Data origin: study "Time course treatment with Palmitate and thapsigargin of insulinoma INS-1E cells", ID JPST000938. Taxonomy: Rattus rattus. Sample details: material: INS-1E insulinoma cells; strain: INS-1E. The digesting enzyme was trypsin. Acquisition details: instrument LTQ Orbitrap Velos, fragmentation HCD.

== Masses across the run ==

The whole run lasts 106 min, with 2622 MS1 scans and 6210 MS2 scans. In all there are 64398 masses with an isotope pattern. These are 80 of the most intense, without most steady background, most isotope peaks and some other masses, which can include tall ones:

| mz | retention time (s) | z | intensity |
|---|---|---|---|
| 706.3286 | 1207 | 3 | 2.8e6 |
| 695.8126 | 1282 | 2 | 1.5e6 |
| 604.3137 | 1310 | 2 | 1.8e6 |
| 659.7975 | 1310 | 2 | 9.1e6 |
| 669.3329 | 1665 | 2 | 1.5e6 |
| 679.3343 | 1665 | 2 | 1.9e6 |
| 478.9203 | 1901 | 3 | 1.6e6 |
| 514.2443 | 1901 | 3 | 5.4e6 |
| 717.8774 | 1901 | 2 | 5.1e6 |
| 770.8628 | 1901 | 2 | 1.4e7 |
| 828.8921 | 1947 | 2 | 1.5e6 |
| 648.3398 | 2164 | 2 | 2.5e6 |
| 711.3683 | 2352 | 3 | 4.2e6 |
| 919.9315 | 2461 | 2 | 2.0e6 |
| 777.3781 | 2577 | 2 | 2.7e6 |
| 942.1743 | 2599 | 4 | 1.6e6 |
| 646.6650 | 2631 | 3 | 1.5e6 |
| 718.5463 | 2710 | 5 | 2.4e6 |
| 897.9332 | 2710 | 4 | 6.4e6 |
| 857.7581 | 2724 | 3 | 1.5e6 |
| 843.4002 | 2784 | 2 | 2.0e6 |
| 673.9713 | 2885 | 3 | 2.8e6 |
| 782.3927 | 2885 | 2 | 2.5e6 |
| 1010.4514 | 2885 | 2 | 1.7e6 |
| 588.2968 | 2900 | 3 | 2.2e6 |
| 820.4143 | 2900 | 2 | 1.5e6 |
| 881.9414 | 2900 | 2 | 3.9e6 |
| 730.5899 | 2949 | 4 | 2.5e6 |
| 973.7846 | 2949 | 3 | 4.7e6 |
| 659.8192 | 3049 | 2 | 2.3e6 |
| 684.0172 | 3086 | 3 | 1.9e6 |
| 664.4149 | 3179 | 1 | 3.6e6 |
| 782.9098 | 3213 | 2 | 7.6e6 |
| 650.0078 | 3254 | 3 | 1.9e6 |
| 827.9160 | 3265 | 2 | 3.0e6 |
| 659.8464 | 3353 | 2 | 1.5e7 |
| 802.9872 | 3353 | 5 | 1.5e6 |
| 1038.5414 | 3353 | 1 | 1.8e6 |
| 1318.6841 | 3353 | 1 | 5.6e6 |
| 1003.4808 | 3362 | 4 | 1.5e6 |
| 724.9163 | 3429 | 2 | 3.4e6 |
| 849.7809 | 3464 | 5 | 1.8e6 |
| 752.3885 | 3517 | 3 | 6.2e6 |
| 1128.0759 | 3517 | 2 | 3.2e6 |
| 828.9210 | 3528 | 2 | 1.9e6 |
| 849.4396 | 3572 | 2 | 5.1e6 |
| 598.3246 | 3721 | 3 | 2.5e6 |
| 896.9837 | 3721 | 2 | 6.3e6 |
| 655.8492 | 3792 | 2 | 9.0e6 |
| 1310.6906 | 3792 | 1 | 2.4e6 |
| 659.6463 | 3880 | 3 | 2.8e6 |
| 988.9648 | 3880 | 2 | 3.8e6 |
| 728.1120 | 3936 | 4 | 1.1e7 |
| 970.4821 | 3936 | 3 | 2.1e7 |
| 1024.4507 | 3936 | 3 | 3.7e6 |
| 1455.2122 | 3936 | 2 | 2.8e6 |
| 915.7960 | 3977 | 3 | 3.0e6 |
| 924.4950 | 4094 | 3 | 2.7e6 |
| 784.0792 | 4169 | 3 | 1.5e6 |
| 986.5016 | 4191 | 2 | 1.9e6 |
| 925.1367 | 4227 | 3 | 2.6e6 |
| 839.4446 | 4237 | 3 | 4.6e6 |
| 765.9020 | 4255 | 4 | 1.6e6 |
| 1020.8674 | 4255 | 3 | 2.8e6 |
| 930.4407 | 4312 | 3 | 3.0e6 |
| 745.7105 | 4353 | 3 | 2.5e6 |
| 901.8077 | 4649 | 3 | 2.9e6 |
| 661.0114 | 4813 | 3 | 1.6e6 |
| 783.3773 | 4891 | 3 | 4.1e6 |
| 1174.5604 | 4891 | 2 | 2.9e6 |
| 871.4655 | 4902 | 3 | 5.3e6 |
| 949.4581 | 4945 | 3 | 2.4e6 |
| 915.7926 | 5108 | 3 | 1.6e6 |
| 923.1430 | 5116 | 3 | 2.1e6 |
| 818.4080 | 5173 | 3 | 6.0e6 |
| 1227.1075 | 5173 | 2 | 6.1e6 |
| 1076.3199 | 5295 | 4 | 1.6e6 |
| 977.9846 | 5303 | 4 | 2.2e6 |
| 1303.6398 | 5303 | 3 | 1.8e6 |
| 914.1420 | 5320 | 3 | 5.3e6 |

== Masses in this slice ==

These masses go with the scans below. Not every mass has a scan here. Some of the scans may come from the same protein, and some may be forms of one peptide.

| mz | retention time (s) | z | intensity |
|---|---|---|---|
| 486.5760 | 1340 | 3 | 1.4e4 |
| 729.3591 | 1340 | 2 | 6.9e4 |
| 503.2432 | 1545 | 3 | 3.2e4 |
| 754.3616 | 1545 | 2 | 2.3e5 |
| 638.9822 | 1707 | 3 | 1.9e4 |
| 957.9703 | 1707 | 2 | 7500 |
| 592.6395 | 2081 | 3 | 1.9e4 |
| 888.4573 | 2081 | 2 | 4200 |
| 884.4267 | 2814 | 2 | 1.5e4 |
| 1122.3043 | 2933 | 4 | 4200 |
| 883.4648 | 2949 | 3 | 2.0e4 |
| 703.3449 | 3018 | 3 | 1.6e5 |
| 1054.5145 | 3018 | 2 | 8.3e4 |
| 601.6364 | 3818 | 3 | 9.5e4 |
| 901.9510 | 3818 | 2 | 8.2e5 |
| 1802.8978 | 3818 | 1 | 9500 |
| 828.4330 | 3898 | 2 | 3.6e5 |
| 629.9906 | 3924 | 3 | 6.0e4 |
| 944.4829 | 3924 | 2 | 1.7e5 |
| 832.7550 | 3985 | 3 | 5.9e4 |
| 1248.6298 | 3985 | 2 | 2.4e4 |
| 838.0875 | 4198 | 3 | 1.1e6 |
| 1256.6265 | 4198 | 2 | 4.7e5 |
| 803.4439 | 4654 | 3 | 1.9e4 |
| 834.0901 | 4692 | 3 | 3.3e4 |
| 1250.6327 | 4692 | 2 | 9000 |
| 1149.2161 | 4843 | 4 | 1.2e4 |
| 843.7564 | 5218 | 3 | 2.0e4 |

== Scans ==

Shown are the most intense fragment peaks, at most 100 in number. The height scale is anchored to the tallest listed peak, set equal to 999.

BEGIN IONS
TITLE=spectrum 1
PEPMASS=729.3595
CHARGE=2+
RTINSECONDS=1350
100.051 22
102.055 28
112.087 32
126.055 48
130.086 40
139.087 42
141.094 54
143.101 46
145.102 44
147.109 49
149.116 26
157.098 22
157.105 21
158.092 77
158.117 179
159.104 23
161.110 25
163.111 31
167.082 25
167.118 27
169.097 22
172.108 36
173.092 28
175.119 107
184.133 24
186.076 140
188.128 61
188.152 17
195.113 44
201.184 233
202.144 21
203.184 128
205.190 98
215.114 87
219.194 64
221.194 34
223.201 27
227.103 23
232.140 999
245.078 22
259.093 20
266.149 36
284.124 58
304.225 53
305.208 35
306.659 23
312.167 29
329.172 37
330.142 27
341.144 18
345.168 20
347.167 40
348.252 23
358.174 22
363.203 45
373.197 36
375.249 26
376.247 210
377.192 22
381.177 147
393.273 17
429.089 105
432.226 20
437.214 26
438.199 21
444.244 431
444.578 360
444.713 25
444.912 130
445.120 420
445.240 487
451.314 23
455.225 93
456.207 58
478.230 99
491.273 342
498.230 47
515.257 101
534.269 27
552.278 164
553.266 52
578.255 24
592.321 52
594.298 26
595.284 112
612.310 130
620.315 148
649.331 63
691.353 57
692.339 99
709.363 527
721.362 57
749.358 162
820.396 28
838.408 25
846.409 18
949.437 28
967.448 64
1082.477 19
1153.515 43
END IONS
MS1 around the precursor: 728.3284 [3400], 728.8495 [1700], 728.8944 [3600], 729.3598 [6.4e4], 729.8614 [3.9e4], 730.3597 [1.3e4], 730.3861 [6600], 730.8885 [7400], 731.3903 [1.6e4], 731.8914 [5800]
Best hit: (itraq8)-ADEEPPPADGR
Assignment confidence: near certain
Alternatives: -
Fragment matches: 102.055 immonium E, 112.087 immonium R-NH3, 157.105 y_1-H2O, 158.092 y_1-NH3, 167.118 int. PP-CO, 169.097 int. PA, 175.119 y_1, 195.113 int. PP, 215.114 y_2-NH3, 227.103 int. EP, 232.140 y_2, 245.078 int. DE, 259.093 int. EE, 266.149 int. PPA, 284.124 int. PAD, 305.208 tag ion, 306.659 y_6 2+, 330.142 y_3-NH3, 341.144 int. PADG, 347.167 y_3, 348.252 a_1, 363.203 int. PPPA, 376.247 b_1, 381.177 int. PPAD, 438.199 int. PPADG, 478.230 int. PPPAD, 491.273 b_2, 498.230 y_5-NH3, 515.257 y_5, 592.321 a_3, 594.298 y_6-H2O, 595.284 y_6-NH3, 612.310 y_6, 620.315 b_3, 691.353 y_7-H2O, 692.339 y_7-NH3, 709.363 y_7, 721.362 a_4, 749.358 b_4, 820.396 y_8-H2O, 838.408 y_8, 846.409 b_5, 949.437 y_9-H2O, 967.448 y_9, 1082.477 y_10

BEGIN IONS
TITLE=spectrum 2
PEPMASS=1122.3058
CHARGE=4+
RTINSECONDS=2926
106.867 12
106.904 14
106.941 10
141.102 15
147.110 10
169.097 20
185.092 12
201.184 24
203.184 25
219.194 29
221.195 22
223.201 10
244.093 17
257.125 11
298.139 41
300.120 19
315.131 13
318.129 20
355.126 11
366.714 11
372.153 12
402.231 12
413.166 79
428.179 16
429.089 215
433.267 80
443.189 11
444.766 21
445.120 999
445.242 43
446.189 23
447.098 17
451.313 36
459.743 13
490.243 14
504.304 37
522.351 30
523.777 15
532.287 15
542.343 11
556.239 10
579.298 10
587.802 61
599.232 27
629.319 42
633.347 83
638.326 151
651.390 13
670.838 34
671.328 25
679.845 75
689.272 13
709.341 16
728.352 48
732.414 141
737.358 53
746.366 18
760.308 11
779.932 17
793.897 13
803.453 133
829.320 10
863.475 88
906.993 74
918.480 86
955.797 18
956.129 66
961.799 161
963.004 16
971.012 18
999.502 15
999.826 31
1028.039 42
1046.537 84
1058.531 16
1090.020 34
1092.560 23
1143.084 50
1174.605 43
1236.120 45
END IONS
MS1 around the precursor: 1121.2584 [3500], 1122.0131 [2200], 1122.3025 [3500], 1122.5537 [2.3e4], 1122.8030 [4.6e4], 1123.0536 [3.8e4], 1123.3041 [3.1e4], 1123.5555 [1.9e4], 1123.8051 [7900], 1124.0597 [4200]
Best hit: (itraq8)-QAEVADQQTTDLPAENGETENQSPASEEEK(itraq8)EAK(itraq8)
Assignment confidence: near certain
Alternatives: -
Fragment matches: 298.139 int. PAE, 300.120 int. TTD-H2O, 315.131 int. ADQ, 318.129 int. TTD, 372.153 int. DQQ, 433.267 b_1, 443.189 int. ADQQ, 446.189 int. QTTD, 451.313 y_1, 504.304 b_2, 522.351 y_2, 542.343 y_4 2+, 633.347 b_3, 651.390 y_3, 732.414 b_4, 803.453 b_5, 863.475 y_10 2+, 906.993 y_11 2+, 918.480 b_6, 971.012 y_12 2+, 1028.039 y_13 2+, 1046.537 b_7, 1092.560 y_14 2+, 1143.084 y_15 2+, 1174.605 b_8, 1236.120 y_17 2+

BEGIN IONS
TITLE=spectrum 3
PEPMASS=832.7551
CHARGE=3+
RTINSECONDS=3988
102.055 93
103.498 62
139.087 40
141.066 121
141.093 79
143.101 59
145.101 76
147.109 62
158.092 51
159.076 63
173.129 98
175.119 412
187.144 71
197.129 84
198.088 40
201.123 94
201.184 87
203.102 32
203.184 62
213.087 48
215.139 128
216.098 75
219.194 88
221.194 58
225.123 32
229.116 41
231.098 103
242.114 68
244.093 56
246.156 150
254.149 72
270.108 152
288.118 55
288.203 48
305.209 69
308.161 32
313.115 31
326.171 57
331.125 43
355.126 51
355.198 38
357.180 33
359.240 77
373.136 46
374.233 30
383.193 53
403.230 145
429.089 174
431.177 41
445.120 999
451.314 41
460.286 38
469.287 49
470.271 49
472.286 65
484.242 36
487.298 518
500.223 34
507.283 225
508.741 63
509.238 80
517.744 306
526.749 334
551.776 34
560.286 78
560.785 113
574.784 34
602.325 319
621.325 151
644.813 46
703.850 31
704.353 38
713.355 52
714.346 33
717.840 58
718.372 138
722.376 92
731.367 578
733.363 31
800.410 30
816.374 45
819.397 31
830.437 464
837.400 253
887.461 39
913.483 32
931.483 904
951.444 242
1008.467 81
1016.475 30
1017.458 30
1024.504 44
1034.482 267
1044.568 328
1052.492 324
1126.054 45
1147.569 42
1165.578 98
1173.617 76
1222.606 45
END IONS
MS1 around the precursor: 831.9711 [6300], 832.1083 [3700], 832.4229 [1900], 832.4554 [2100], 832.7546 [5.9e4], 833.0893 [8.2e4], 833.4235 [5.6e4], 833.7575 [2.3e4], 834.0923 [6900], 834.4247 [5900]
Best hit: (itraq8)-W(ox)NTDNTLGTEITVEDQLAR
Assignment confidence: very likely
Alternatives: -
Fragment matches: 102.055 immonium E, 141.066 int. GT-H2O, 158.092 y_1-NH3, 159.076 int. GT, 173.129 int. TV-CO, 175.119 y_1, 187.144 int. TL-CO, 197.129 int. TL-H2O, 198.088 int. NT-H2O, 201.123 int. TV, 203.102 int. TE-CO, 213.087 int. TE-H2O, 215.139 int. TL, 216.098 int. NT, 229.116 int. VE, 231.098 int. TE, 244.093 int. DQ, 246.156 y_2, 270.108 int. GTE-H2O, 288.118 int. GTE, 305.209 tag ion, 313.115 int. NTD-H2O, 331.125 int. NTD, 355.126 int. EDQ-H2O, 357.180 y_6-H2O 2+, 359.240 y_3, 373.136 int. EDQ, 469.287 y_4-H2O, 470.271 y_4-NH3, 487.298 y_4, 507.283 b_1, 602.325 y_5, 621.325 b_2, 713.355 y_6-H2O, 714.346 y_6-NH3, 722.376 b_3, 731.367 y_6, 819.397 b_4-H2O, 830.437 y_7, 837.400 b_4, 931.483 y_8, 951.444 b_5, 1024.504 a_6, 1034.482 b_6-H2O, 1044.568 y_9, 1052.492 b_6, 1147.569 b_7-H2O, 1165.578 b_7, 1173.617 y_10, 1222.606 b_8

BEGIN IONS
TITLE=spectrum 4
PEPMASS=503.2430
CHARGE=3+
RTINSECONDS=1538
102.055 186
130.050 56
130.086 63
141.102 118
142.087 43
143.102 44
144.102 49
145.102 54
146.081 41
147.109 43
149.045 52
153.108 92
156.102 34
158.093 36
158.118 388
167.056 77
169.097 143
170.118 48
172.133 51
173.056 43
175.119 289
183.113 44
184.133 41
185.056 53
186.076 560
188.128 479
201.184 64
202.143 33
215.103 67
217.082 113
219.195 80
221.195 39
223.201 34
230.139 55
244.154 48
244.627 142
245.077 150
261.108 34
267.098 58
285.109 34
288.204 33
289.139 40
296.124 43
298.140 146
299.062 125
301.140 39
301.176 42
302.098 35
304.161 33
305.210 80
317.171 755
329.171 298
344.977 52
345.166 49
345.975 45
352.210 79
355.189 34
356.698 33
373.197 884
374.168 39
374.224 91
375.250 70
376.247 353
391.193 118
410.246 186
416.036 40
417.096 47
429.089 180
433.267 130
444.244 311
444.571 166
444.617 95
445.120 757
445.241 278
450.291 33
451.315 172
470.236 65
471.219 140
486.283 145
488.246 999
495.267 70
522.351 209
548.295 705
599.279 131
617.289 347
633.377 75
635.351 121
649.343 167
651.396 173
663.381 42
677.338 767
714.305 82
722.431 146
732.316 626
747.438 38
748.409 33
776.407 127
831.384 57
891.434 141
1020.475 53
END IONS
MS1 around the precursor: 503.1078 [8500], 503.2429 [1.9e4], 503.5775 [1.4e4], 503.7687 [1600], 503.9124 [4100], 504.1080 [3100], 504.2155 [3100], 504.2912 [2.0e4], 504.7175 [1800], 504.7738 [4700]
Best hit: (itraq8)-AGDEVDEPSER
Assignment confidence: near certain
Alternatives: -
Fragment matches: 102.055 immonium E, 158.093 y_1-NH3, 173.056 int. GD, 175.119 y_1, 215.103 int. VD, 217.082 int. SE, 244.627 y_4 2+, 245.077 int. DE, 302.098 int. GDE, 304.161 y_2, 305.210 tag ion, 374.168 y_3-NH3, 376.247 b_1, 391.193 y_3, 433.267 b_2, 470.236 y_4-H2O, 471.219 y_4-NH3, 488.246 y_4, 548.295 b_3, 599.279 y_5-H2O, 617.289 y_5, 649.343 a_4, 677.338 b_4, 714.305 y_6-H2O, 732.316 y_6, 748.409 a_5, 776.407 b_5, 831.384 y_7, 891.434 b_6, 1020.475 b_7

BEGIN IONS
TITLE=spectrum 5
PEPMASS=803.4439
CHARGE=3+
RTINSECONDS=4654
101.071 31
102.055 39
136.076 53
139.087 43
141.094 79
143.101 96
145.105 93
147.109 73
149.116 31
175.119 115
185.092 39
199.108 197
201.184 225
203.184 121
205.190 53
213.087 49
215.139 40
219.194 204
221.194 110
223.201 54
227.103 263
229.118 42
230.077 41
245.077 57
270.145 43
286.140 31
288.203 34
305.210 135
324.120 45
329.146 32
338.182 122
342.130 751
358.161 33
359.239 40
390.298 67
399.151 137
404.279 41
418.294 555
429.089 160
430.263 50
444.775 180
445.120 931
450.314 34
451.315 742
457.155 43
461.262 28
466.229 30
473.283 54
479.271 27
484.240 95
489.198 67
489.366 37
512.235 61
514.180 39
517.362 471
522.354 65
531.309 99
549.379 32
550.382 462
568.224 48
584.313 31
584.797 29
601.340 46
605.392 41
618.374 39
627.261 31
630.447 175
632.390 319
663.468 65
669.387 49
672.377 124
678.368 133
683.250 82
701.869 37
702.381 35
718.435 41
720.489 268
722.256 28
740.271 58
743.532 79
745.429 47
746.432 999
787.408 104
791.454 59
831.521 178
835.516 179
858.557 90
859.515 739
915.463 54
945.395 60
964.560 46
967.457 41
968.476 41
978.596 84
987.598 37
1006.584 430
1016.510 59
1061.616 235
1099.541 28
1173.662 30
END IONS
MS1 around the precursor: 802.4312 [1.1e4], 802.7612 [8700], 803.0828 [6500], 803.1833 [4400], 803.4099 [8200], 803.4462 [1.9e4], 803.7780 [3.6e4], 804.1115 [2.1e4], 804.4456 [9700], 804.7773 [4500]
Best hit: (itraq8)-LVDNIFPEDPEDGLVK(itraq8)
Assignment confidence: near certain
Alternatives: -
Fragment matches: 102.055 immonium E, 185.092 int. DP-CO, 199.108 int. PE-CO, 213.087 int. DP, 227.103 int. PE, 230.077 int. DN, 245.077 int. ED, 286.140 int. DGL, 305.210 tag ion, 324.120 int. PED-H2O, 329.146 int. VDN, 342.130 int. PED, 390.298 a_1, 399.151 int. PEDG, 418.294 b_1, 451.315 y_1, 457.155 int. DPED, 489.198 int. FPED, 489.366 a_2, 512.235 int. PEDGL, 517.362 b_2, 531.309 y_7 2+, 550.382 y_2, 568.224 int. PEDPE, 632.390 b_3, 663.468 y_3, 683.250 int. PEDPED, 701.869 y_10 2+, 702.381 y_10 2+ iso1, 718.435 a_4, 720.489 y_4, 746.432 b_4, 831.521 a_5, 835.516 y_5, 859.515 b_5, 964.560 y_6, 978.596 a_6, 1006.584 b_6, 1061.616 y_7

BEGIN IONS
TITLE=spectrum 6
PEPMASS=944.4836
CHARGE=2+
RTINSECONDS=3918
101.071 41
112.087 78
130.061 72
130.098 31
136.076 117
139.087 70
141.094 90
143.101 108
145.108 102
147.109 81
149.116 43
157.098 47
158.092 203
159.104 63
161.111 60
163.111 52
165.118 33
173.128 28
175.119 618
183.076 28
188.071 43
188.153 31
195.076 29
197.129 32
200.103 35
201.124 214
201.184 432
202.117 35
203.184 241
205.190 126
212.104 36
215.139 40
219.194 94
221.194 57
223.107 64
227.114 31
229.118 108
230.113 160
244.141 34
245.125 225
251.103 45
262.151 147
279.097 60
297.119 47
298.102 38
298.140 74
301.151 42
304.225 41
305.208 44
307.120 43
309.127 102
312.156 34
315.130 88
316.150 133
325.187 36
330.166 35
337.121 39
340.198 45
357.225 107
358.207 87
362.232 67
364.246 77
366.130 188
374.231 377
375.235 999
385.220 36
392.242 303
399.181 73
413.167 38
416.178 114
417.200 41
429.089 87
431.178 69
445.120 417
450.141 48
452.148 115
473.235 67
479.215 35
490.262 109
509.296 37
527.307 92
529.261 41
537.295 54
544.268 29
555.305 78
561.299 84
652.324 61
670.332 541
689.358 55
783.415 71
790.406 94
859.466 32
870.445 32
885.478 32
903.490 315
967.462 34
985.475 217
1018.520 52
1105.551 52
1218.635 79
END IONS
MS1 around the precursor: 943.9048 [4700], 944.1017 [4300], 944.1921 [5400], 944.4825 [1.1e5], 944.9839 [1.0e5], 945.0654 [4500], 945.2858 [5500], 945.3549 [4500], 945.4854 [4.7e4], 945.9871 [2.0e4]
Best hit: (itraq8)-SYDLSDITQADLSR
Assignment confidence: near certain
Alternatives: -
Fragment matches: 101.071 immonium Q, 112.087 immonium R-NH3, 136.076 immonium Y, 158.092 y_1-NH3, 173.128 int. LS-CO, 175.119 y_1, 197.129 int. IT-H2O, 200.103 int. QA, 201.124 int. LS, 202.117 int. TQ-CO, 212.104 int. TQ-H2O, 215.139 int. IT, 229.118 int. DL, 230.113 int. TQ, 244.141 y_2-H2O, 245.125 y_2-NH3, 251.103 int. YD-CO, 262.151 y_2, 279.097 int. YD, 298.140 int. DLS-H2O, 301.151 int. TQA, 305.208 tag ion, 312.156 int. DIT-H2O, 315.130 int. QAD, 316.150 int. DLS, 330.166 int. DIT, 357.225 y_3-H2O, 358.207 y_3-NH3, 364.246 a_1, 375.235 y_3, 392.242 b_1, 416.178 int. TQAD, 417.200 int. SDIT, 431.178 int. DLSD, 473.235 y_4-NH3, 479.215 int. YDLS, 490.262 y_4, 527.307 a_2, 537.295 b_2-H2O, 544.268 y_5-NH3, 555.305 b_2, 561.299 y_5, 652.324 b_3-H2O, 670.332 b_3, 689.358 y_6, 783.415 b_4, 790.406 y_7, 870.445 b_5, 885.478 y_8-H2O, 903.490 y_8, 967.462 b_6-H2O, 985.475 b_6, 1018.520 y_9, 1105.551 y_10, 1218.635 y_11

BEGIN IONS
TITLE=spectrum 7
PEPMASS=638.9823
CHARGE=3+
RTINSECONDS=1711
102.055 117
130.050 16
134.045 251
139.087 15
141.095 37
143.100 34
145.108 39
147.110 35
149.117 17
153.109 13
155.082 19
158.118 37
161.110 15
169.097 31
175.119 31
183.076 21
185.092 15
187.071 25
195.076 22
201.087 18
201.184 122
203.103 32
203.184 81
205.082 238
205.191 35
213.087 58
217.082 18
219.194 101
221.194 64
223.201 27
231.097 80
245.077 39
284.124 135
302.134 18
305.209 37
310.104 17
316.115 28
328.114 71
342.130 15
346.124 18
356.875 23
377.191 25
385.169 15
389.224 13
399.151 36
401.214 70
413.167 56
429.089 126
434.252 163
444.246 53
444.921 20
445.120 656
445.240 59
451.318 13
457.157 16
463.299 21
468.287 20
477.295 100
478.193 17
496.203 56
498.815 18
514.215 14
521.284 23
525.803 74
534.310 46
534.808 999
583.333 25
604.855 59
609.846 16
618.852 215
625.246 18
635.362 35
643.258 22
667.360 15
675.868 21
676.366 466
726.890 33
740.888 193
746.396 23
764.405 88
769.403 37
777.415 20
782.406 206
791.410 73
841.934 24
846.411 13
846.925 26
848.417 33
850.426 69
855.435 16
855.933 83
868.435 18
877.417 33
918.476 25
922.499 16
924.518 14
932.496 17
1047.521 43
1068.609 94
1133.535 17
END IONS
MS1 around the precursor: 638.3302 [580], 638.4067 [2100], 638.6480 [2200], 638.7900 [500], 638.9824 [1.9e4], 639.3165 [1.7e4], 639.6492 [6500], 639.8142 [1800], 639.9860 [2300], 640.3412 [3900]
Best hit: (itraq8)-ESK(itraq8)DPADETEAD
Assignment confidence: near certain
Alternatives: -
Fragment matches: 102.055 immonium E, 134.045 y_1, 169.097 int. PA, 183.076 int. EA-H2O, 185.092 int. DP-CO, 187.071 y_2-H2O, 201.087 int. EA, 203.103 int. ET-CO, 205.082 y_2, 213.087 int. DP, 217.082 int. DE-CO, 231.097 int. ET, 245.077 int. DE, 284.124 int. DPA, 302.134 int. TEA, 305.209 tag ion, 316.115 y_3-H2O, 328.114 int. DET-H2O, 346.124 int. DET, 399.151 int. DPAD, 413.167 int. PADE, 434.252 b_1, 468.287 b_3-H2O 2+, 477.295 b_3 2+, 514.215 int. PADET, 521.284 b_2, 525.803 b_4-H2O 2+, 534.808 b_4 2+, 583.333 b_5 2+, 609.846 b_6-H2O 2+, 618.852 b_6 2+, 635.362 int. SK(itraq8)D, 643.258 int. PADETE, 667.360 b_7-H2O 2+, 676.366 b_7 2+, 740.888 b_8 2+, 782.406 b_9-H2O 2+, 791.410 b_9 2+, 846.925 b_10-H2O 2+, 855.933 b_10 2+, 1068.609 b_4

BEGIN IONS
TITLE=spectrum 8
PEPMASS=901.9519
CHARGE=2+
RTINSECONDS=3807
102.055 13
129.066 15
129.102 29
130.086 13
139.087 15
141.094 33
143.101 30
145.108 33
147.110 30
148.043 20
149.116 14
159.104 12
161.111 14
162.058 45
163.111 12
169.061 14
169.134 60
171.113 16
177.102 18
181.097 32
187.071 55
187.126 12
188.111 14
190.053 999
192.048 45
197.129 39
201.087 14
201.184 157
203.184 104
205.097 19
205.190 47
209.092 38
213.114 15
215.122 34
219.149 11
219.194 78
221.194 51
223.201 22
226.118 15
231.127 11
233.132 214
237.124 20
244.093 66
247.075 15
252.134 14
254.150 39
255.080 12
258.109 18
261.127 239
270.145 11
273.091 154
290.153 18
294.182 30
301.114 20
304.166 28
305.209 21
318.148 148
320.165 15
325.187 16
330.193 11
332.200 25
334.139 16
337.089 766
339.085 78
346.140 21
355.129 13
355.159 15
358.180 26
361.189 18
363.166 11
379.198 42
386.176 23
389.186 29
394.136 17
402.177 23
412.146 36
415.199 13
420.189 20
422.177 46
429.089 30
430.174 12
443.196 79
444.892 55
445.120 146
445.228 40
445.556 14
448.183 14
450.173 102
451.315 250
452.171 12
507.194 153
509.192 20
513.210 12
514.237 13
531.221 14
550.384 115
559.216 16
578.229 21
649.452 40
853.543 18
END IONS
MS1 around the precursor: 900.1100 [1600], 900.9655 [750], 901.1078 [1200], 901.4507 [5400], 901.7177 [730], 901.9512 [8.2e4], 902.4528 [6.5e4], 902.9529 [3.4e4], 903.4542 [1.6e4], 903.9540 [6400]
Best hit: (ac)-M(ox)M(ox)LGAEGGEGFVVK(itraq8)
Assignment confidence: near certain
Alternatives: -
Fragment matches: 102.055 immonium E, 129.066 int. GA, 162.058 a_1, 169.061 int. EG-H2O, 171.113 int. LG, 177.102 int. GF-CO, 187.071 int. EG, 190.053 b_1, 201.087 int. AE, 205.097 int. GF, 233.132 int. M(ox)L-CO, 244.093 int. EGG, 258.109 int. GAE, 261.127 int. M(ox)L, 273.091 b_2-CH4SO, 301.114 int. GGEG, 304.166 int. GFV, 305.209 tag ion, 318.148 int. M(ox)LG, 334.139 int. EGF, 337.089 b_2, 386.176 b_3-CH4SO, 389.186 int. M(ox)LGA, 422.177 a_3, 443.196 b_4-CH4SO, 450.173 b_3, 451.315 y_1, 507.194 b_4, 514.237 b_5-CH4SO, 550.384 y_2, 578.229 b_5, 649.452 y_3, 853.543 y_5

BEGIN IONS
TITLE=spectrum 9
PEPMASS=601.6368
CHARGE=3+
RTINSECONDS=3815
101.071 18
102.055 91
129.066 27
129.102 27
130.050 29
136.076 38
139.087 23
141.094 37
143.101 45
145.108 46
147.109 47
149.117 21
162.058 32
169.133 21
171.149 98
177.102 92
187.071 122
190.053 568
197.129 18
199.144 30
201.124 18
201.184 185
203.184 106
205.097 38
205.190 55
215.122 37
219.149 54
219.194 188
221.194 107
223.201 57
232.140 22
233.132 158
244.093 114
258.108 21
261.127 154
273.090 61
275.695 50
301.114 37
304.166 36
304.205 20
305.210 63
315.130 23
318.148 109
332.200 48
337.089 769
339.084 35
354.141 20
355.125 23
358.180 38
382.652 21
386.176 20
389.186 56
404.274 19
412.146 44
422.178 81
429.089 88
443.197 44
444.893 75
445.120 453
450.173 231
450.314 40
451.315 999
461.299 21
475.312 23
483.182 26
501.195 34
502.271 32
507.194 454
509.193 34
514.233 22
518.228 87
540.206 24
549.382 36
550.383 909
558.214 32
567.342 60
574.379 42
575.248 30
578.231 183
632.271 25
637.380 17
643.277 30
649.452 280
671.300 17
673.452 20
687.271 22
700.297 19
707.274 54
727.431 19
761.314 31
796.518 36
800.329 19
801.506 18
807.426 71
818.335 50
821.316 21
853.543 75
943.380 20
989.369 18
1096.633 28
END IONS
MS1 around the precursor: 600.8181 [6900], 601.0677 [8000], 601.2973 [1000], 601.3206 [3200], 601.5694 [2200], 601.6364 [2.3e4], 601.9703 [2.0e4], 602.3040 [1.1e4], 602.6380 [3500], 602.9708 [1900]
Same neutral mass as scan 8, in a different charge state and at about the same time. The peaks in common include scan 8's b_2, b_3, b_4, b_5, y_1, y_2, y_3 and y_5.
Best hit: (ac)-M(ox)M(ox)LGAEGGEGFVVK(itraq8)
Assignment confidence: near certain
Alternatives: -
Fragment matches: 101.071 int. GA-CO, 102.055 immonium E, 129.066 int. GA, 162.058 a_1, 171.149 int. VV-CO, 177.102 int. GF-CO, 187.071 int. EG, 190.053 b_1, 199.144 int. VV, 205.097 int. GF, 233.132 int. M(ox)L-CO, 244.093 int. EGG, 258.108 int. GAE, 261.127 int. M(ox)L, 273.090 b_2-CH4SO, 275.695 y_2 2+, 301.114 int. GGEG, 304.166 int. GFV, 305.210 tag ion, 315.130 int. GAEG, 318.148 int. M(ox)LG, 337.089 b_2, 386.176 b_3-CH4SO, 389.186 int. M(ox)LGA, 422.178 a_3, 443.197 b_4-CH4SO, 450.173 b_3, 451.315 y_1, 507.194 b_4, 514.233 b_5-CH4SO, 550.383 y_2, 578.231 b_5, 643.277 b_6-CH4SO, 649.452 y_3, 700.297 b_7-CH4SO, 707.274 b_6, 796.518 y_4, 807.426 y_13 2+, 821.316 b_8, 853.543 y_5, 943.380 b_10-CH4SO, 989.369 b_10-H2O, 1096.633 y_8

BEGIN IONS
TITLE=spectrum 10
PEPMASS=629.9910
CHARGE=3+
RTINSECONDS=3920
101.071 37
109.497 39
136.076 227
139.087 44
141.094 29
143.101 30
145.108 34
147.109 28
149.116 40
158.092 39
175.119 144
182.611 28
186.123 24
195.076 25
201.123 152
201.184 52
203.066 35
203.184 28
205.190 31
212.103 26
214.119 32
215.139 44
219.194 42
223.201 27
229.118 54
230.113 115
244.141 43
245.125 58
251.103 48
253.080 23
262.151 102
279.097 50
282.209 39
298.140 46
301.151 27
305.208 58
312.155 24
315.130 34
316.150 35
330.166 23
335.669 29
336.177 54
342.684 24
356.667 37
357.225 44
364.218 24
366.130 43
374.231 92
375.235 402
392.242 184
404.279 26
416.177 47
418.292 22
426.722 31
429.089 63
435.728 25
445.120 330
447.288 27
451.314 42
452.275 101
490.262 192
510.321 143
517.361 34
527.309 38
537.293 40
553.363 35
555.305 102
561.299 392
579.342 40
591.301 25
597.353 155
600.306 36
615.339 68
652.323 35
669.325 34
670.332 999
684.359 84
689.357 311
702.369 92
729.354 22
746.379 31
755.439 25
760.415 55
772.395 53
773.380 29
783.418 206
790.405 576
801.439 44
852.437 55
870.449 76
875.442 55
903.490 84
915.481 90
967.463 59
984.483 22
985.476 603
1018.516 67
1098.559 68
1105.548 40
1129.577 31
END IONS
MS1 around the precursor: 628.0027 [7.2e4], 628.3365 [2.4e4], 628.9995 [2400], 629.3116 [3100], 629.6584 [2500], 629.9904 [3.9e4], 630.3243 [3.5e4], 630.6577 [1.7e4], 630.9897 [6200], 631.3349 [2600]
Same neutral mass as scan 6, in a different charge state and at about the same time. Shared peaks include scan 6's y_3, y_4, y_5, y_6, y_7, y_8, y_9 and y_10.
Best hit: (itraq8)-SYDLSDITQADLSR
Assignment confidence: near certain
Alternatives: -
Fragment matches: 101.071 immonium Q, 136.076 immonium Y, 158.092 y_1-NH3, 175.119 y_1, 201.123 int. LS, 203.066 int. SD, 212.103 int. TQ-H2O, 215.139 int. IT, 229.118 int. DL, 230.113 int. TQ, 244.141 y_2-H2O, 245.125 y_2-NH3, 251.103 int. YD-CO, 262.151 y_2, 279.097 int. YD, 298.140 int. DLS-H2O, 301.151 int. TQA, 305.208 tag ion, 312.155 int. DIT-H2O, 315.130 int. QAD, 316.150 int. DLS, 330.166 int. DIT, 336.177 y_6-H2O 2+, 357.225 y_3-H2O, 375.235 y_3, 392.242 b_1, 416.177 int. TQAD, 490.262 y_4, 527.309 a_2, 537.293 b_2-H2O, 555.305 b_2, 561.299 y_5, 652.323 b_3-H2O, 670.332 b_3, 689.357 y_6, 772.395 y_7-H2O, 773.380 y_7-NH3, 783.418 b_4, 790.405 y_7, 852.437 b_5-H2O, 870.449 b_5, 903.490 y_8, 967.463 b_6-H2O, 985.476 b_6, 1018.516 y_9, 1098.559 b_7, 1105.548 y_10

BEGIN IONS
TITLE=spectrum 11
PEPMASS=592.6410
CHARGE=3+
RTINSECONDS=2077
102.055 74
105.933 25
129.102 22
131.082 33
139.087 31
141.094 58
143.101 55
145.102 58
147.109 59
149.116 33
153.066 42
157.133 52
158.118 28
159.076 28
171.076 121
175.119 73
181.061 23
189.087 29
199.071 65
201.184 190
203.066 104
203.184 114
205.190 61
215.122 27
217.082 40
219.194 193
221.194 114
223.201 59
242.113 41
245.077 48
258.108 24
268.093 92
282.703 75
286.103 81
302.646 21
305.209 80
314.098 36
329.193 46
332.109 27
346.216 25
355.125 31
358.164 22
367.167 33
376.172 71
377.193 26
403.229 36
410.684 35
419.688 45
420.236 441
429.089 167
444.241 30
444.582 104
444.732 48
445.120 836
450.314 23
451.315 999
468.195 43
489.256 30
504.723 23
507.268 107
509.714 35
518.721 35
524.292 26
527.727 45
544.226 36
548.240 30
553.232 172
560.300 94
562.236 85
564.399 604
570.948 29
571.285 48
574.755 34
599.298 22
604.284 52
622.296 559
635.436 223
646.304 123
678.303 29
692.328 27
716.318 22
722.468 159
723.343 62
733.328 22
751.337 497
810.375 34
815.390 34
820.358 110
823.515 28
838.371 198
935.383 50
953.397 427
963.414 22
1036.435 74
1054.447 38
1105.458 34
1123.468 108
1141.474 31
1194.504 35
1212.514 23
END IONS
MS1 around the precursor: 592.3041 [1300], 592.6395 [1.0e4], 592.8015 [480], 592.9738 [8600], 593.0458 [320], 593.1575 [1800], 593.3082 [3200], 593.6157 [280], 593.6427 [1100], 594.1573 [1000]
Best hit: (itraq8)-DSDESDTSALK(itraq8)
Assignment confidence: near certain
Alternatives: -
Fragment matches: 102.055 immonium E, 131.082 int. SA-CO, 159.076 int. SA, 171.076 int. TS-H2O, 189.087 int. TS, 199.071 int. ES-H2O, 203.066 int. SD, 217.082 int. ES, 245.077 int. DE, 282.703 y_2 2+, 305.209 tag ion, 314.098 int. SDE-H2O, 332.109 int. SDE, 420.236 b_1, 451.315 y_1, 489.256 b_2-H2O, 507.268 b_2, 564.399 y_2, 604.284 b_3-H2O, 622.296 b_3, 635.436 y_3, 722.468 y_4, 723.343 a_4, 733.328 b_4-H2O, 751.337 b_4, 810.375 a_5, 820.358 b_5-H2O, 823.515 y_5, 838.371 b_5, 935.383 b_6-H2O, 953.397 b_6, 1036.435 b_7-H2O, 1054.447 b_7, 1123.468 b_8-H2O, 1141.474 b_8, 1194.504 b_9-H2O, 1212.514 b_9

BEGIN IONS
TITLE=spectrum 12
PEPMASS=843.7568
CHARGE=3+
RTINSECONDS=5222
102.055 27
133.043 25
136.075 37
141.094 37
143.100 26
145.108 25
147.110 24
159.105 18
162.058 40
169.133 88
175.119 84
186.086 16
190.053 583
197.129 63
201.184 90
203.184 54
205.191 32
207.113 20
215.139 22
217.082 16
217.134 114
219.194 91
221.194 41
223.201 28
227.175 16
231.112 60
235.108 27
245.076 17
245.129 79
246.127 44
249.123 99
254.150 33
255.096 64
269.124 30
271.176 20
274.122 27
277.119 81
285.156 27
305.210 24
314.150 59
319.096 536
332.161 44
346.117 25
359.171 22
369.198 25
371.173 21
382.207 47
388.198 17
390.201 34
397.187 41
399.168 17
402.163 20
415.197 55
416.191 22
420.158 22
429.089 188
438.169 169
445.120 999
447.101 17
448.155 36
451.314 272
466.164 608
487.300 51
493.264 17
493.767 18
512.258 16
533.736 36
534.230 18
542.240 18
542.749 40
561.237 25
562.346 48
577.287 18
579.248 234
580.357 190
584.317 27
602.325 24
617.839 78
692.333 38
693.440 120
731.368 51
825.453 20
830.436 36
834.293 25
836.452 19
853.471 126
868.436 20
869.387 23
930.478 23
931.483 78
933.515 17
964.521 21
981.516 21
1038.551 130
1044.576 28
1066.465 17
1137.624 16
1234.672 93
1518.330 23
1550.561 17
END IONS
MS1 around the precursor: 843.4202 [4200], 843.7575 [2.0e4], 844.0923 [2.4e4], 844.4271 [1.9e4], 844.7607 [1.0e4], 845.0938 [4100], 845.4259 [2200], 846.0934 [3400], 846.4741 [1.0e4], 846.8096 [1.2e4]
Best hit: (ac)-M(ox)EFLLGNPFSTPVGQC(cam)LEK(itraq8)
Assignment confidence: near certain
Alternatives: -
Fragment matches: 102.055 immonium E, 133.043 immonium C(cam), 162.058 a_1, 169.133 int. PV-CO, 186.086 int. GQ, 190.053 b_1, 197.129 int. PV, 207.113 int. FS-CO, 217.134 int. PF-CO, 227.175 int. LL, 235.108 int. FS, 245.129 int. PF, 246.127 int. C(cam)L-CO, 249.123 int. EF-CO, 254.150 int. PVG, 255.096 b_2-CH4SO, 269.124 int. GNP, 274.122 int. C(cam)L, 277.119 int. EF, 285.156 int. LGN, 305.210 tag ion, 314.150 int. PFS-H2O, 319.096 b_2, 332.161 int. PFS, 346.117 int. GQC(cam), 359.171 int. NPF, 382.207 int. LGNP, 390.201 int. EFL, 402.163 b_3-CH4SO, 416.191 int. GNPF, 438.169 a_3, 448.155 b_3-H2O, 451.314 y_1, 466.164 b_3, 542.240 int. PVGQC(cam), 561.237 b_4-H2O, 562.346 y_2-H2O, 579.248 b_4, 580.357 y_2, 617.839 y_8 2+, 692.333 b_5, 693.440 y_3, 836.452 y_4-NH3, 853.471 y_4, 964.521 y_5-NH3, 981.516 y_5, 1038.551 y_6, 1137.624 y_7, 1234.672 y_8

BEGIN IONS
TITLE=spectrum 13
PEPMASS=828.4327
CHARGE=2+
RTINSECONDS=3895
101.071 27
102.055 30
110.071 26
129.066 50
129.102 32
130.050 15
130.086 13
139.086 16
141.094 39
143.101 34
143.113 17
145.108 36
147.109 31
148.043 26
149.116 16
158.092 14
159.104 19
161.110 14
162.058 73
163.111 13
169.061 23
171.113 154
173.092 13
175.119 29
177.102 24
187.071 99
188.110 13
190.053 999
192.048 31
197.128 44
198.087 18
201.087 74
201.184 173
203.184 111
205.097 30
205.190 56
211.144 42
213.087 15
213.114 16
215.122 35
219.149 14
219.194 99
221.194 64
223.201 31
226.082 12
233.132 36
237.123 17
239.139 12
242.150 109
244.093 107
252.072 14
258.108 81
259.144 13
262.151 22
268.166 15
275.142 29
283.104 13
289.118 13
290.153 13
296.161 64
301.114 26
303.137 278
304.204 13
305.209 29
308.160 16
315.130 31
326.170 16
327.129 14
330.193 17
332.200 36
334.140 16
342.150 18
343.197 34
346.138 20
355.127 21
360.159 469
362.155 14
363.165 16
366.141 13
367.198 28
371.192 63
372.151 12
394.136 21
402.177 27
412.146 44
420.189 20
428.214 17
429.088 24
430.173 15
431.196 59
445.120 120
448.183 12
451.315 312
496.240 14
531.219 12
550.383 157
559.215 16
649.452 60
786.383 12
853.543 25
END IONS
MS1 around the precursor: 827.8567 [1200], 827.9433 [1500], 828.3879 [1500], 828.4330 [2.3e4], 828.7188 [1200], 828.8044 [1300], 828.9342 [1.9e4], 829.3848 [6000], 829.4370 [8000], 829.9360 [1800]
Against scan 9, this peptide measures about 147.04 Da lighter. Shared peaks include that scan's b_1, y_1, y_2, y_3 and y_5. Moved by the same mass: scan 9's b_3 to 303.137 (b_2 here), b_4 to 360.159 (b_3 here), b_5 to 431.196 (b_4 here).
Best hit: (ac)-M(ox)LGAEGGEGFVVK(itraq8)
Assignment confidence: near certain
Alternatives: -
Fragment matches: 101.071 int. GA-CO, 102.055 immonium E, 129.066 int. GA, 162.058 a_1, 169.061 int. EG-H2O, 171.113 int. LG, 173.092 int. AE-CO, 177.102 int. GF-CO, 187.071 int. EG, 190.053 b_1, 201.087 int. AE, 205.097 int. GF, 226.082 int. EGG-H2O, 239.139 b_2-CH4SO, 242.150 int. LGA, 244.093 int. EGG, 258.108 int. GAE, 275.142 a_2, 296.161 b_3-CH4SO, 301.114 int. GGEG, 303.137 b_2, 305.209 tag ion, 315.130 int. GAEG, 334.140 int. EGF, 342.150 b_3-H2O, 360.159 b_3, 367.198 b_4-CH4SO, 371.192 int. LGAE, 431.196 b_4, 451.315 y_1, 496.240 b_5-CH4SO, 550.383 y_2, 649.452 y_3, 853.543 y_5

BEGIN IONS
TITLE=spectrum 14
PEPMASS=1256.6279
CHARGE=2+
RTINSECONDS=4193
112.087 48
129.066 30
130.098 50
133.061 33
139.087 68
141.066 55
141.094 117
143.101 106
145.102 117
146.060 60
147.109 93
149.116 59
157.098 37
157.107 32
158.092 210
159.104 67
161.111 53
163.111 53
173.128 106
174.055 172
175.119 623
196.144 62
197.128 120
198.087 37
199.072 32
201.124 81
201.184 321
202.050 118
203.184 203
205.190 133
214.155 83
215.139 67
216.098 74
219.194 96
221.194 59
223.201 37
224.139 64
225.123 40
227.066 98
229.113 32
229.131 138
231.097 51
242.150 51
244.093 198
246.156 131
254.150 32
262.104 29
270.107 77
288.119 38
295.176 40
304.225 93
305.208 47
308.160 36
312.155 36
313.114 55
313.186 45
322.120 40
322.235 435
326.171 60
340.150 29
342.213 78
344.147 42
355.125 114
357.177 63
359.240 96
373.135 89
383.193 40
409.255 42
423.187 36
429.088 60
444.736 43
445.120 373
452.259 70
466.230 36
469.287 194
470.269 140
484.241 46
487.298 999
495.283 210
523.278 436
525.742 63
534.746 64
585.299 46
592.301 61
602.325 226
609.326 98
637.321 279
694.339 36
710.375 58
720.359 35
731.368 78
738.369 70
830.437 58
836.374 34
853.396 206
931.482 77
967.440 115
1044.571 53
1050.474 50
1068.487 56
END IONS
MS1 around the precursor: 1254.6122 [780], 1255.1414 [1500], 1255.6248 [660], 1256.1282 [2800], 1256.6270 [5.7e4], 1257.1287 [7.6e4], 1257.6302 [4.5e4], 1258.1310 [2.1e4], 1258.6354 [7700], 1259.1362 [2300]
Compared with scan 3, the neutral mass is about 16.00 Da heavier. The peaks in common include that scan's y_2, y_3, y_4, y_5, y_6, y_7, y_8 and y_9. Shifted by that mass: that scan's b_1 to 523.278, b_2 to 637.321, b_3 to 738.369, b_4 to 853.396, b_5 to 967.440.
Best hit: (itraq8)-W(diox)NTDNTLGTEITVEDQLAR
Assignment confidence: very likely
Alternatives: -
Fragment matches: 112.087 immonium R-NH3, 157.107 y_1-H2O, 158.092 y_1-NH3, 173.128 int. TV-CO, 175.119 y_1, 197.128 int. TL-H2O, 198.087 int. NT-H2O, 201.124 int. TV, 214.155 int. QL-CO, 215.139 int. TL, 216.098 int. NT, 229.131 y_2-NH3, 231.097 int. TE, 242.150 int. QL, 244.093 int. DQ, 246.156 y_2, 270.107 int. GTE-H2O, 288.119 int. GTE, 305.208 tag ion, 313.186 int. QLA, 342.213 y_3-NH3, 344.147 int. VED, 355.125 int. EDQ-H2O, 357.177 int. DQL, 359.240 y_3, 373.135 int. EDQ, 469.287 y_4-H2O, 470.269 y_4-NH3, 487.298 y_4, 495.283 a_1, 523.278 b_1, 585.299 y_5-NH3, 602.325 y_5, 609.326 a_2, 637.321 b_2, 710.375 a_3, 720.359 b_3-H2O, 731.368 y_6, 738.369 b_3, 830.437 y_7, 836.374 b_4-NH3, 853.396 b_4, 931.482 y_8, 967.440 b_5, 1044.571 y_9, 1050.474 b_6-H2O, 1068.487 b_6

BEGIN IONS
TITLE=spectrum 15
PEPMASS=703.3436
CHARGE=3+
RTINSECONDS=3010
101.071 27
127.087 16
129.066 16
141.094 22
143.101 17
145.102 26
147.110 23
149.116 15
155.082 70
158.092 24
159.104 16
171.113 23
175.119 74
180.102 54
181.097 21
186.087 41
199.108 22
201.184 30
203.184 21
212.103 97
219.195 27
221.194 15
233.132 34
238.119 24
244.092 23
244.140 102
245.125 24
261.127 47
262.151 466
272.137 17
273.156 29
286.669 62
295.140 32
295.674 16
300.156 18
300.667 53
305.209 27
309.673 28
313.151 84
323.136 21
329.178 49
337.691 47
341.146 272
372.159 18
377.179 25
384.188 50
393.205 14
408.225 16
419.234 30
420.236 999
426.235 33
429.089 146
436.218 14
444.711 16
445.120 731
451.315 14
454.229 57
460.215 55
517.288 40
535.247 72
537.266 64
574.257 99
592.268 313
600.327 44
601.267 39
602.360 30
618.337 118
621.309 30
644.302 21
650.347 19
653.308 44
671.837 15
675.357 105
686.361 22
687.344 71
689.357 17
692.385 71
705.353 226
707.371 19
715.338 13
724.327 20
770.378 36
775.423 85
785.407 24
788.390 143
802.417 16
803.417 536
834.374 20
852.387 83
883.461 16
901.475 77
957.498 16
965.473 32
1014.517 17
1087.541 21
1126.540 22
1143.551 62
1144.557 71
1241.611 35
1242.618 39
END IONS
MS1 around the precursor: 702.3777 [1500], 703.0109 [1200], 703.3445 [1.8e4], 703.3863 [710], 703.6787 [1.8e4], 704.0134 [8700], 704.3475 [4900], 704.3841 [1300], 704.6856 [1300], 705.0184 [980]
Best hit: (itraq8)-DPTGQPGGELM(ox)LGGTDSR
Assignment confidence: near certain
Alternatives: -
Fragment matches: 101.071 immonium Q, 127.087 int. PG-CO, 155.082 int. PG, 158.092 y_1-NH3, 171.113 int. LG, 175.119 y_1, 181.097 int. PT-H2O, 186.087 int. GQ, 199.108 int. PT, 212.103 int. PGG, 233.132 int. LM(ox)-CO, 244.092 int. GGE, 244.140 y_2-H2O, 245.125 y_2-NH3, 261.127 int. LM(ox), 262.151 y_2, 300.156 int. GEL, 305.209 tag ion, 329.178 int. LGGT, 341.146 int. PGGE, 377.179 y_3, 384.188 int. PTGQ, 420.236 b_1, 454.229 int. PGGEL, 460.215 y_4-H2O, 517.288 b_2, 535.247 y_5, 574.257 y_6-H2O, 592.268 y_6, 600.327 b_3-H2O, 601.267 int. PGGELM(ox), 618.337 b_3, 621.309 y_13-CH4SO 2+, 644.302 y_13-H2O 2+, 653.308 y_13 2+, 675.357 b_4, 687.344 y_7-H2O, 705.353 y_7, 775.423 a_5, 785.407 b_5-H2O, 788.390 y_8-CH4SO, 803.417 b_5, 834.374 y_8-H2O, 852.387 y_8, 901.475 y_9-CH4SO, 957.498 b_7, 965.473 y_9, 1014.517 b_8, 1087.541 y_11-CH4SO, 1126.540 b_9-NH3, 1143.551 b_9, 1144.557 y_12-CH4SO, 1241.611 y_13-CH4SO, 1242.618 y_13-CH4SO iso1

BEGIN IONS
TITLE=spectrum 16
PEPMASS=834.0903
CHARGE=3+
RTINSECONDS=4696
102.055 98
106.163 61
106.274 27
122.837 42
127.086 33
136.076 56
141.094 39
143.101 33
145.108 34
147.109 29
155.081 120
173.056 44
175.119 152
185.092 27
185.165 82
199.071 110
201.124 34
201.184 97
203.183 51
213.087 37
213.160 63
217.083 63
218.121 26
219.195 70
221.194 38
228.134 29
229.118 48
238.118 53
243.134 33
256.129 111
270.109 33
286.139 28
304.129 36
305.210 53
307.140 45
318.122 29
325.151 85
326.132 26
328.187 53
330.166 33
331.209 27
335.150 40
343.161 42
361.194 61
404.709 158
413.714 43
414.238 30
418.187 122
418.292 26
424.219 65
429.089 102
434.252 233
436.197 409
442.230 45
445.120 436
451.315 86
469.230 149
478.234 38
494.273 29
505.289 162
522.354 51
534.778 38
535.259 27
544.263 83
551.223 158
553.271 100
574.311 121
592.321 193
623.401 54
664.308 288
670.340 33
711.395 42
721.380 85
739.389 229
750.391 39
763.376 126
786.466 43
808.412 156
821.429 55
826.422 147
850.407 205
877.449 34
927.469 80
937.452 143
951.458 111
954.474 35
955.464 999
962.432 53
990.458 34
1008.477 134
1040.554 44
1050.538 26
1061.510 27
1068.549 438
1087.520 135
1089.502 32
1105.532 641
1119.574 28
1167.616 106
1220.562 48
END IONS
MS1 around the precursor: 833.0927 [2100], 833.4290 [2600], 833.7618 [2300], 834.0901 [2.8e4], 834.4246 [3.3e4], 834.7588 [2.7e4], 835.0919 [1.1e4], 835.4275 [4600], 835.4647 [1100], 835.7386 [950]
Best hit: (itraq8)-EASFSELVLDPGTSVIDTC(cam)R
Assignment confidence: near certain
Alternatives: -
Fragment matches: 102.055 immonium E, 127.086 int. PG-CO, 155.081 int. PG, 175.119 y_1, 185.092 int. DP-CO, 185.165 int. LV-CO, 199.071 int. SE-H2O, 201.124 int. LD-CO, 213.087 int. DP, 213.160 int. LV, 217.083 int. SE, 229.118 int. LD, 238.118 int. PGT-H2O, 243.134 int. EL, 256.129 int. PGT, 270.109 int. DPG, 305.210 tag ion, 318.122 y_2-NH3, 328.187 int. VLD, 330.166 int. SEL, 335.150 y_2, 343.161 int. PGTS, 418.187 y_3-H2O, 434.252 b_1, 436.197 y_3, 442.230 int. PGTSV, 505.289 b_2, 544.263 y_10-H2O 2+, 551.223 y_4, 553.271 y_10 2+, 574.311 b_3-H2O, 592.321 b_3, 664.308 y_5, 711.395 a_4, 721.380 b_4-H2O, 739.389 b_4, 763.376 y_6, 808.412 b_5-H2O, 826.422 b_5, 850.407 y_7, 927.469 a_6, 937.452 b_6-H2O, 951.458 y_8, 955.464 b_6, 990.458 y_9-H2O, 1008.477 y_9, 1040.554 a_7, 1050.538 b_7-H2O, 1068.549 b_7, 1087.520 y_10-H2O, 1105.532 y_10, 1167.616 b_8, 1220.562 y_11

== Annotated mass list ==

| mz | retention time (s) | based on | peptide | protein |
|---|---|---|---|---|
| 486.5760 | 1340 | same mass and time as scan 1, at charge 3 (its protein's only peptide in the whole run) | (itraq8)-ADEEPPPADGR | Uncharacterized protein KIAA1143 homolog (Q5RKH3) (rests on one peptide) |
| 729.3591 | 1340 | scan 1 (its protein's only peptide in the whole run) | (itraq8)-ADEEPPPADGR | Uncharacterized protein KIAA1143 homolog (Q5RKH3) (rests on one peptide) |
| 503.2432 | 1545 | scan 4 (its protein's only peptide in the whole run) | (itraq8)-AGDEVDEPSER | Zfp512 (rests on one peptide) |
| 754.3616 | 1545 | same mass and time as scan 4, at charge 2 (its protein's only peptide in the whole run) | (itraq8)-AGDEVDEPSER | Zfp512 (rests on one peptide) |
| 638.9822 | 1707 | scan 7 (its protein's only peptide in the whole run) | (itraq8)-ESK(itraq8)DPADETEAD | Stmn1 (rests on one peptide) |
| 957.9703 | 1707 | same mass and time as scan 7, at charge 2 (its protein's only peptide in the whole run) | (itraq8)-ESK(itraq8)DPADETEAD | Stmn1 (rests on one peptide) |
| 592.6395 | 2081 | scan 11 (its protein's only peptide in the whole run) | (itraq8)-DSDESDTSALK(itraq8) | Dock11 (rests on one peptide) |
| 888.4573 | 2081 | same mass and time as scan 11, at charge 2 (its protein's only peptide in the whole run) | (itraq8)-DSDESDTSALK(itraq8) | Dock11 (rests on one peptide) |
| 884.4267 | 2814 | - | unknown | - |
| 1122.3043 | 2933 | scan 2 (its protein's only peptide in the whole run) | (itraq8)-QAEVADQQTTDLPAENGETENQSPASEEEK(itraq8)EAK(itraq8) | Hmgn1 (rests on one peptide) |
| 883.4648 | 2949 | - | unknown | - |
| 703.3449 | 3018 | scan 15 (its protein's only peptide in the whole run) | (itraq8)-DPTGQPGGELM(ox)LGGTDSR | Ctsd (rests on one peptide) |
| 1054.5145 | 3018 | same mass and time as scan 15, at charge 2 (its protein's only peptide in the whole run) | (itraq8)-DPTGQPGGELM(ox)LGGTDSR | Ctsd (rests on one peptide) |
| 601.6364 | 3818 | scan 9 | (ac)-M(ox)M(ox)LGAEGGEGFVVK(itraq8) | Hnrnph1 |
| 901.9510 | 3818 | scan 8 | (ac)-M(ox)M(ox)LGAEGGEGFVVK(itraq8) | Hnrnph1 |
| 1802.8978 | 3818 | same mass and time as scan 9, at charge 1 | (ac)-M(ox)M(ox)LGAEGGEGFVVK(itraq8) | Hnrnph1 |
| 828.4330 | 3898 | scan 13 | (ac)-M(ox)LGAEGGEGFVVK(itraq8) | Hnrnph1 |
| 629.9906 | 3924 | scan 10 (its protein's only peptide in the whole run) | (itraq8)-SYDLSDITQADLSR | Sap25 (rests on one peptide) |
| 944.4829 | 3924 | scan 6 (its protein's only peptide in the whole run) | (itraq8)-SYDLSDITQADLSR | Sap25 (rests on one peptide) |
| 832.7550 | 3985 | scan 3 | (itraq8)-W(ox)NTDNTLGTEITVEDQLAR | Vdac1 |
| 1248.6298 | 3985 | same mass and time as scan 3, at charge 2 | (itraq8)-W(ox)NTDNTLGTEITVEDQLAR | Vdac1 |
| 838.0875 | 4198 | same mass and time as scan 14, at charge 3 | (itraq8)-W(diox)NTDNTLGTEITVEDQLAR | Vdac1 |
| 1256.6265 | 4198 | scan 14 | (itraq8)-W(diox)NTDNTLGTEITVEDQLAR | Vdac1 |
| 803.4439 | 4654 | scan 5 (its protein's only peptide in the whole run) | (itraq8)-LVDNIFPEDPEDGLVK(itraq8) | Efr3b (rests on one peptide) |
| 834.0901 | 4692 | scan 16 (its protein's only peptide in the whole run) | (itraq8)-EASFSELVLDPGTSVIDTC(cam)R | Yars2 (rests on one peptide) |
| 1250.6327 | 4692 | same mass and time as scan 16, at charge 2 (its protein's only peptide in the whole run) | (itraq8)-EASFSELVLDPGTSVIDTC(cam)R | Yars2 (rests on one peptide) |
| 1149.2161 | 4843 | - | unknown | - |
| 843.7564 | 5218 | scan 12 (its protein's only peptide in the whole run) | (ac)-M(ox)EFLLGNPFSTPVGQC(cam)LEK(itraq8) | Tom1l2 (rests on one peptide) |

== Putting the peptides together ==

- Scans 8, 9 and 13: 2 peptides of Heterogeneous nuclear ribonucleoprotein H (Hnrnph1, Q8VHV7, Rattus norvegicus). These scans cover residues 1-14 of its 449 residues.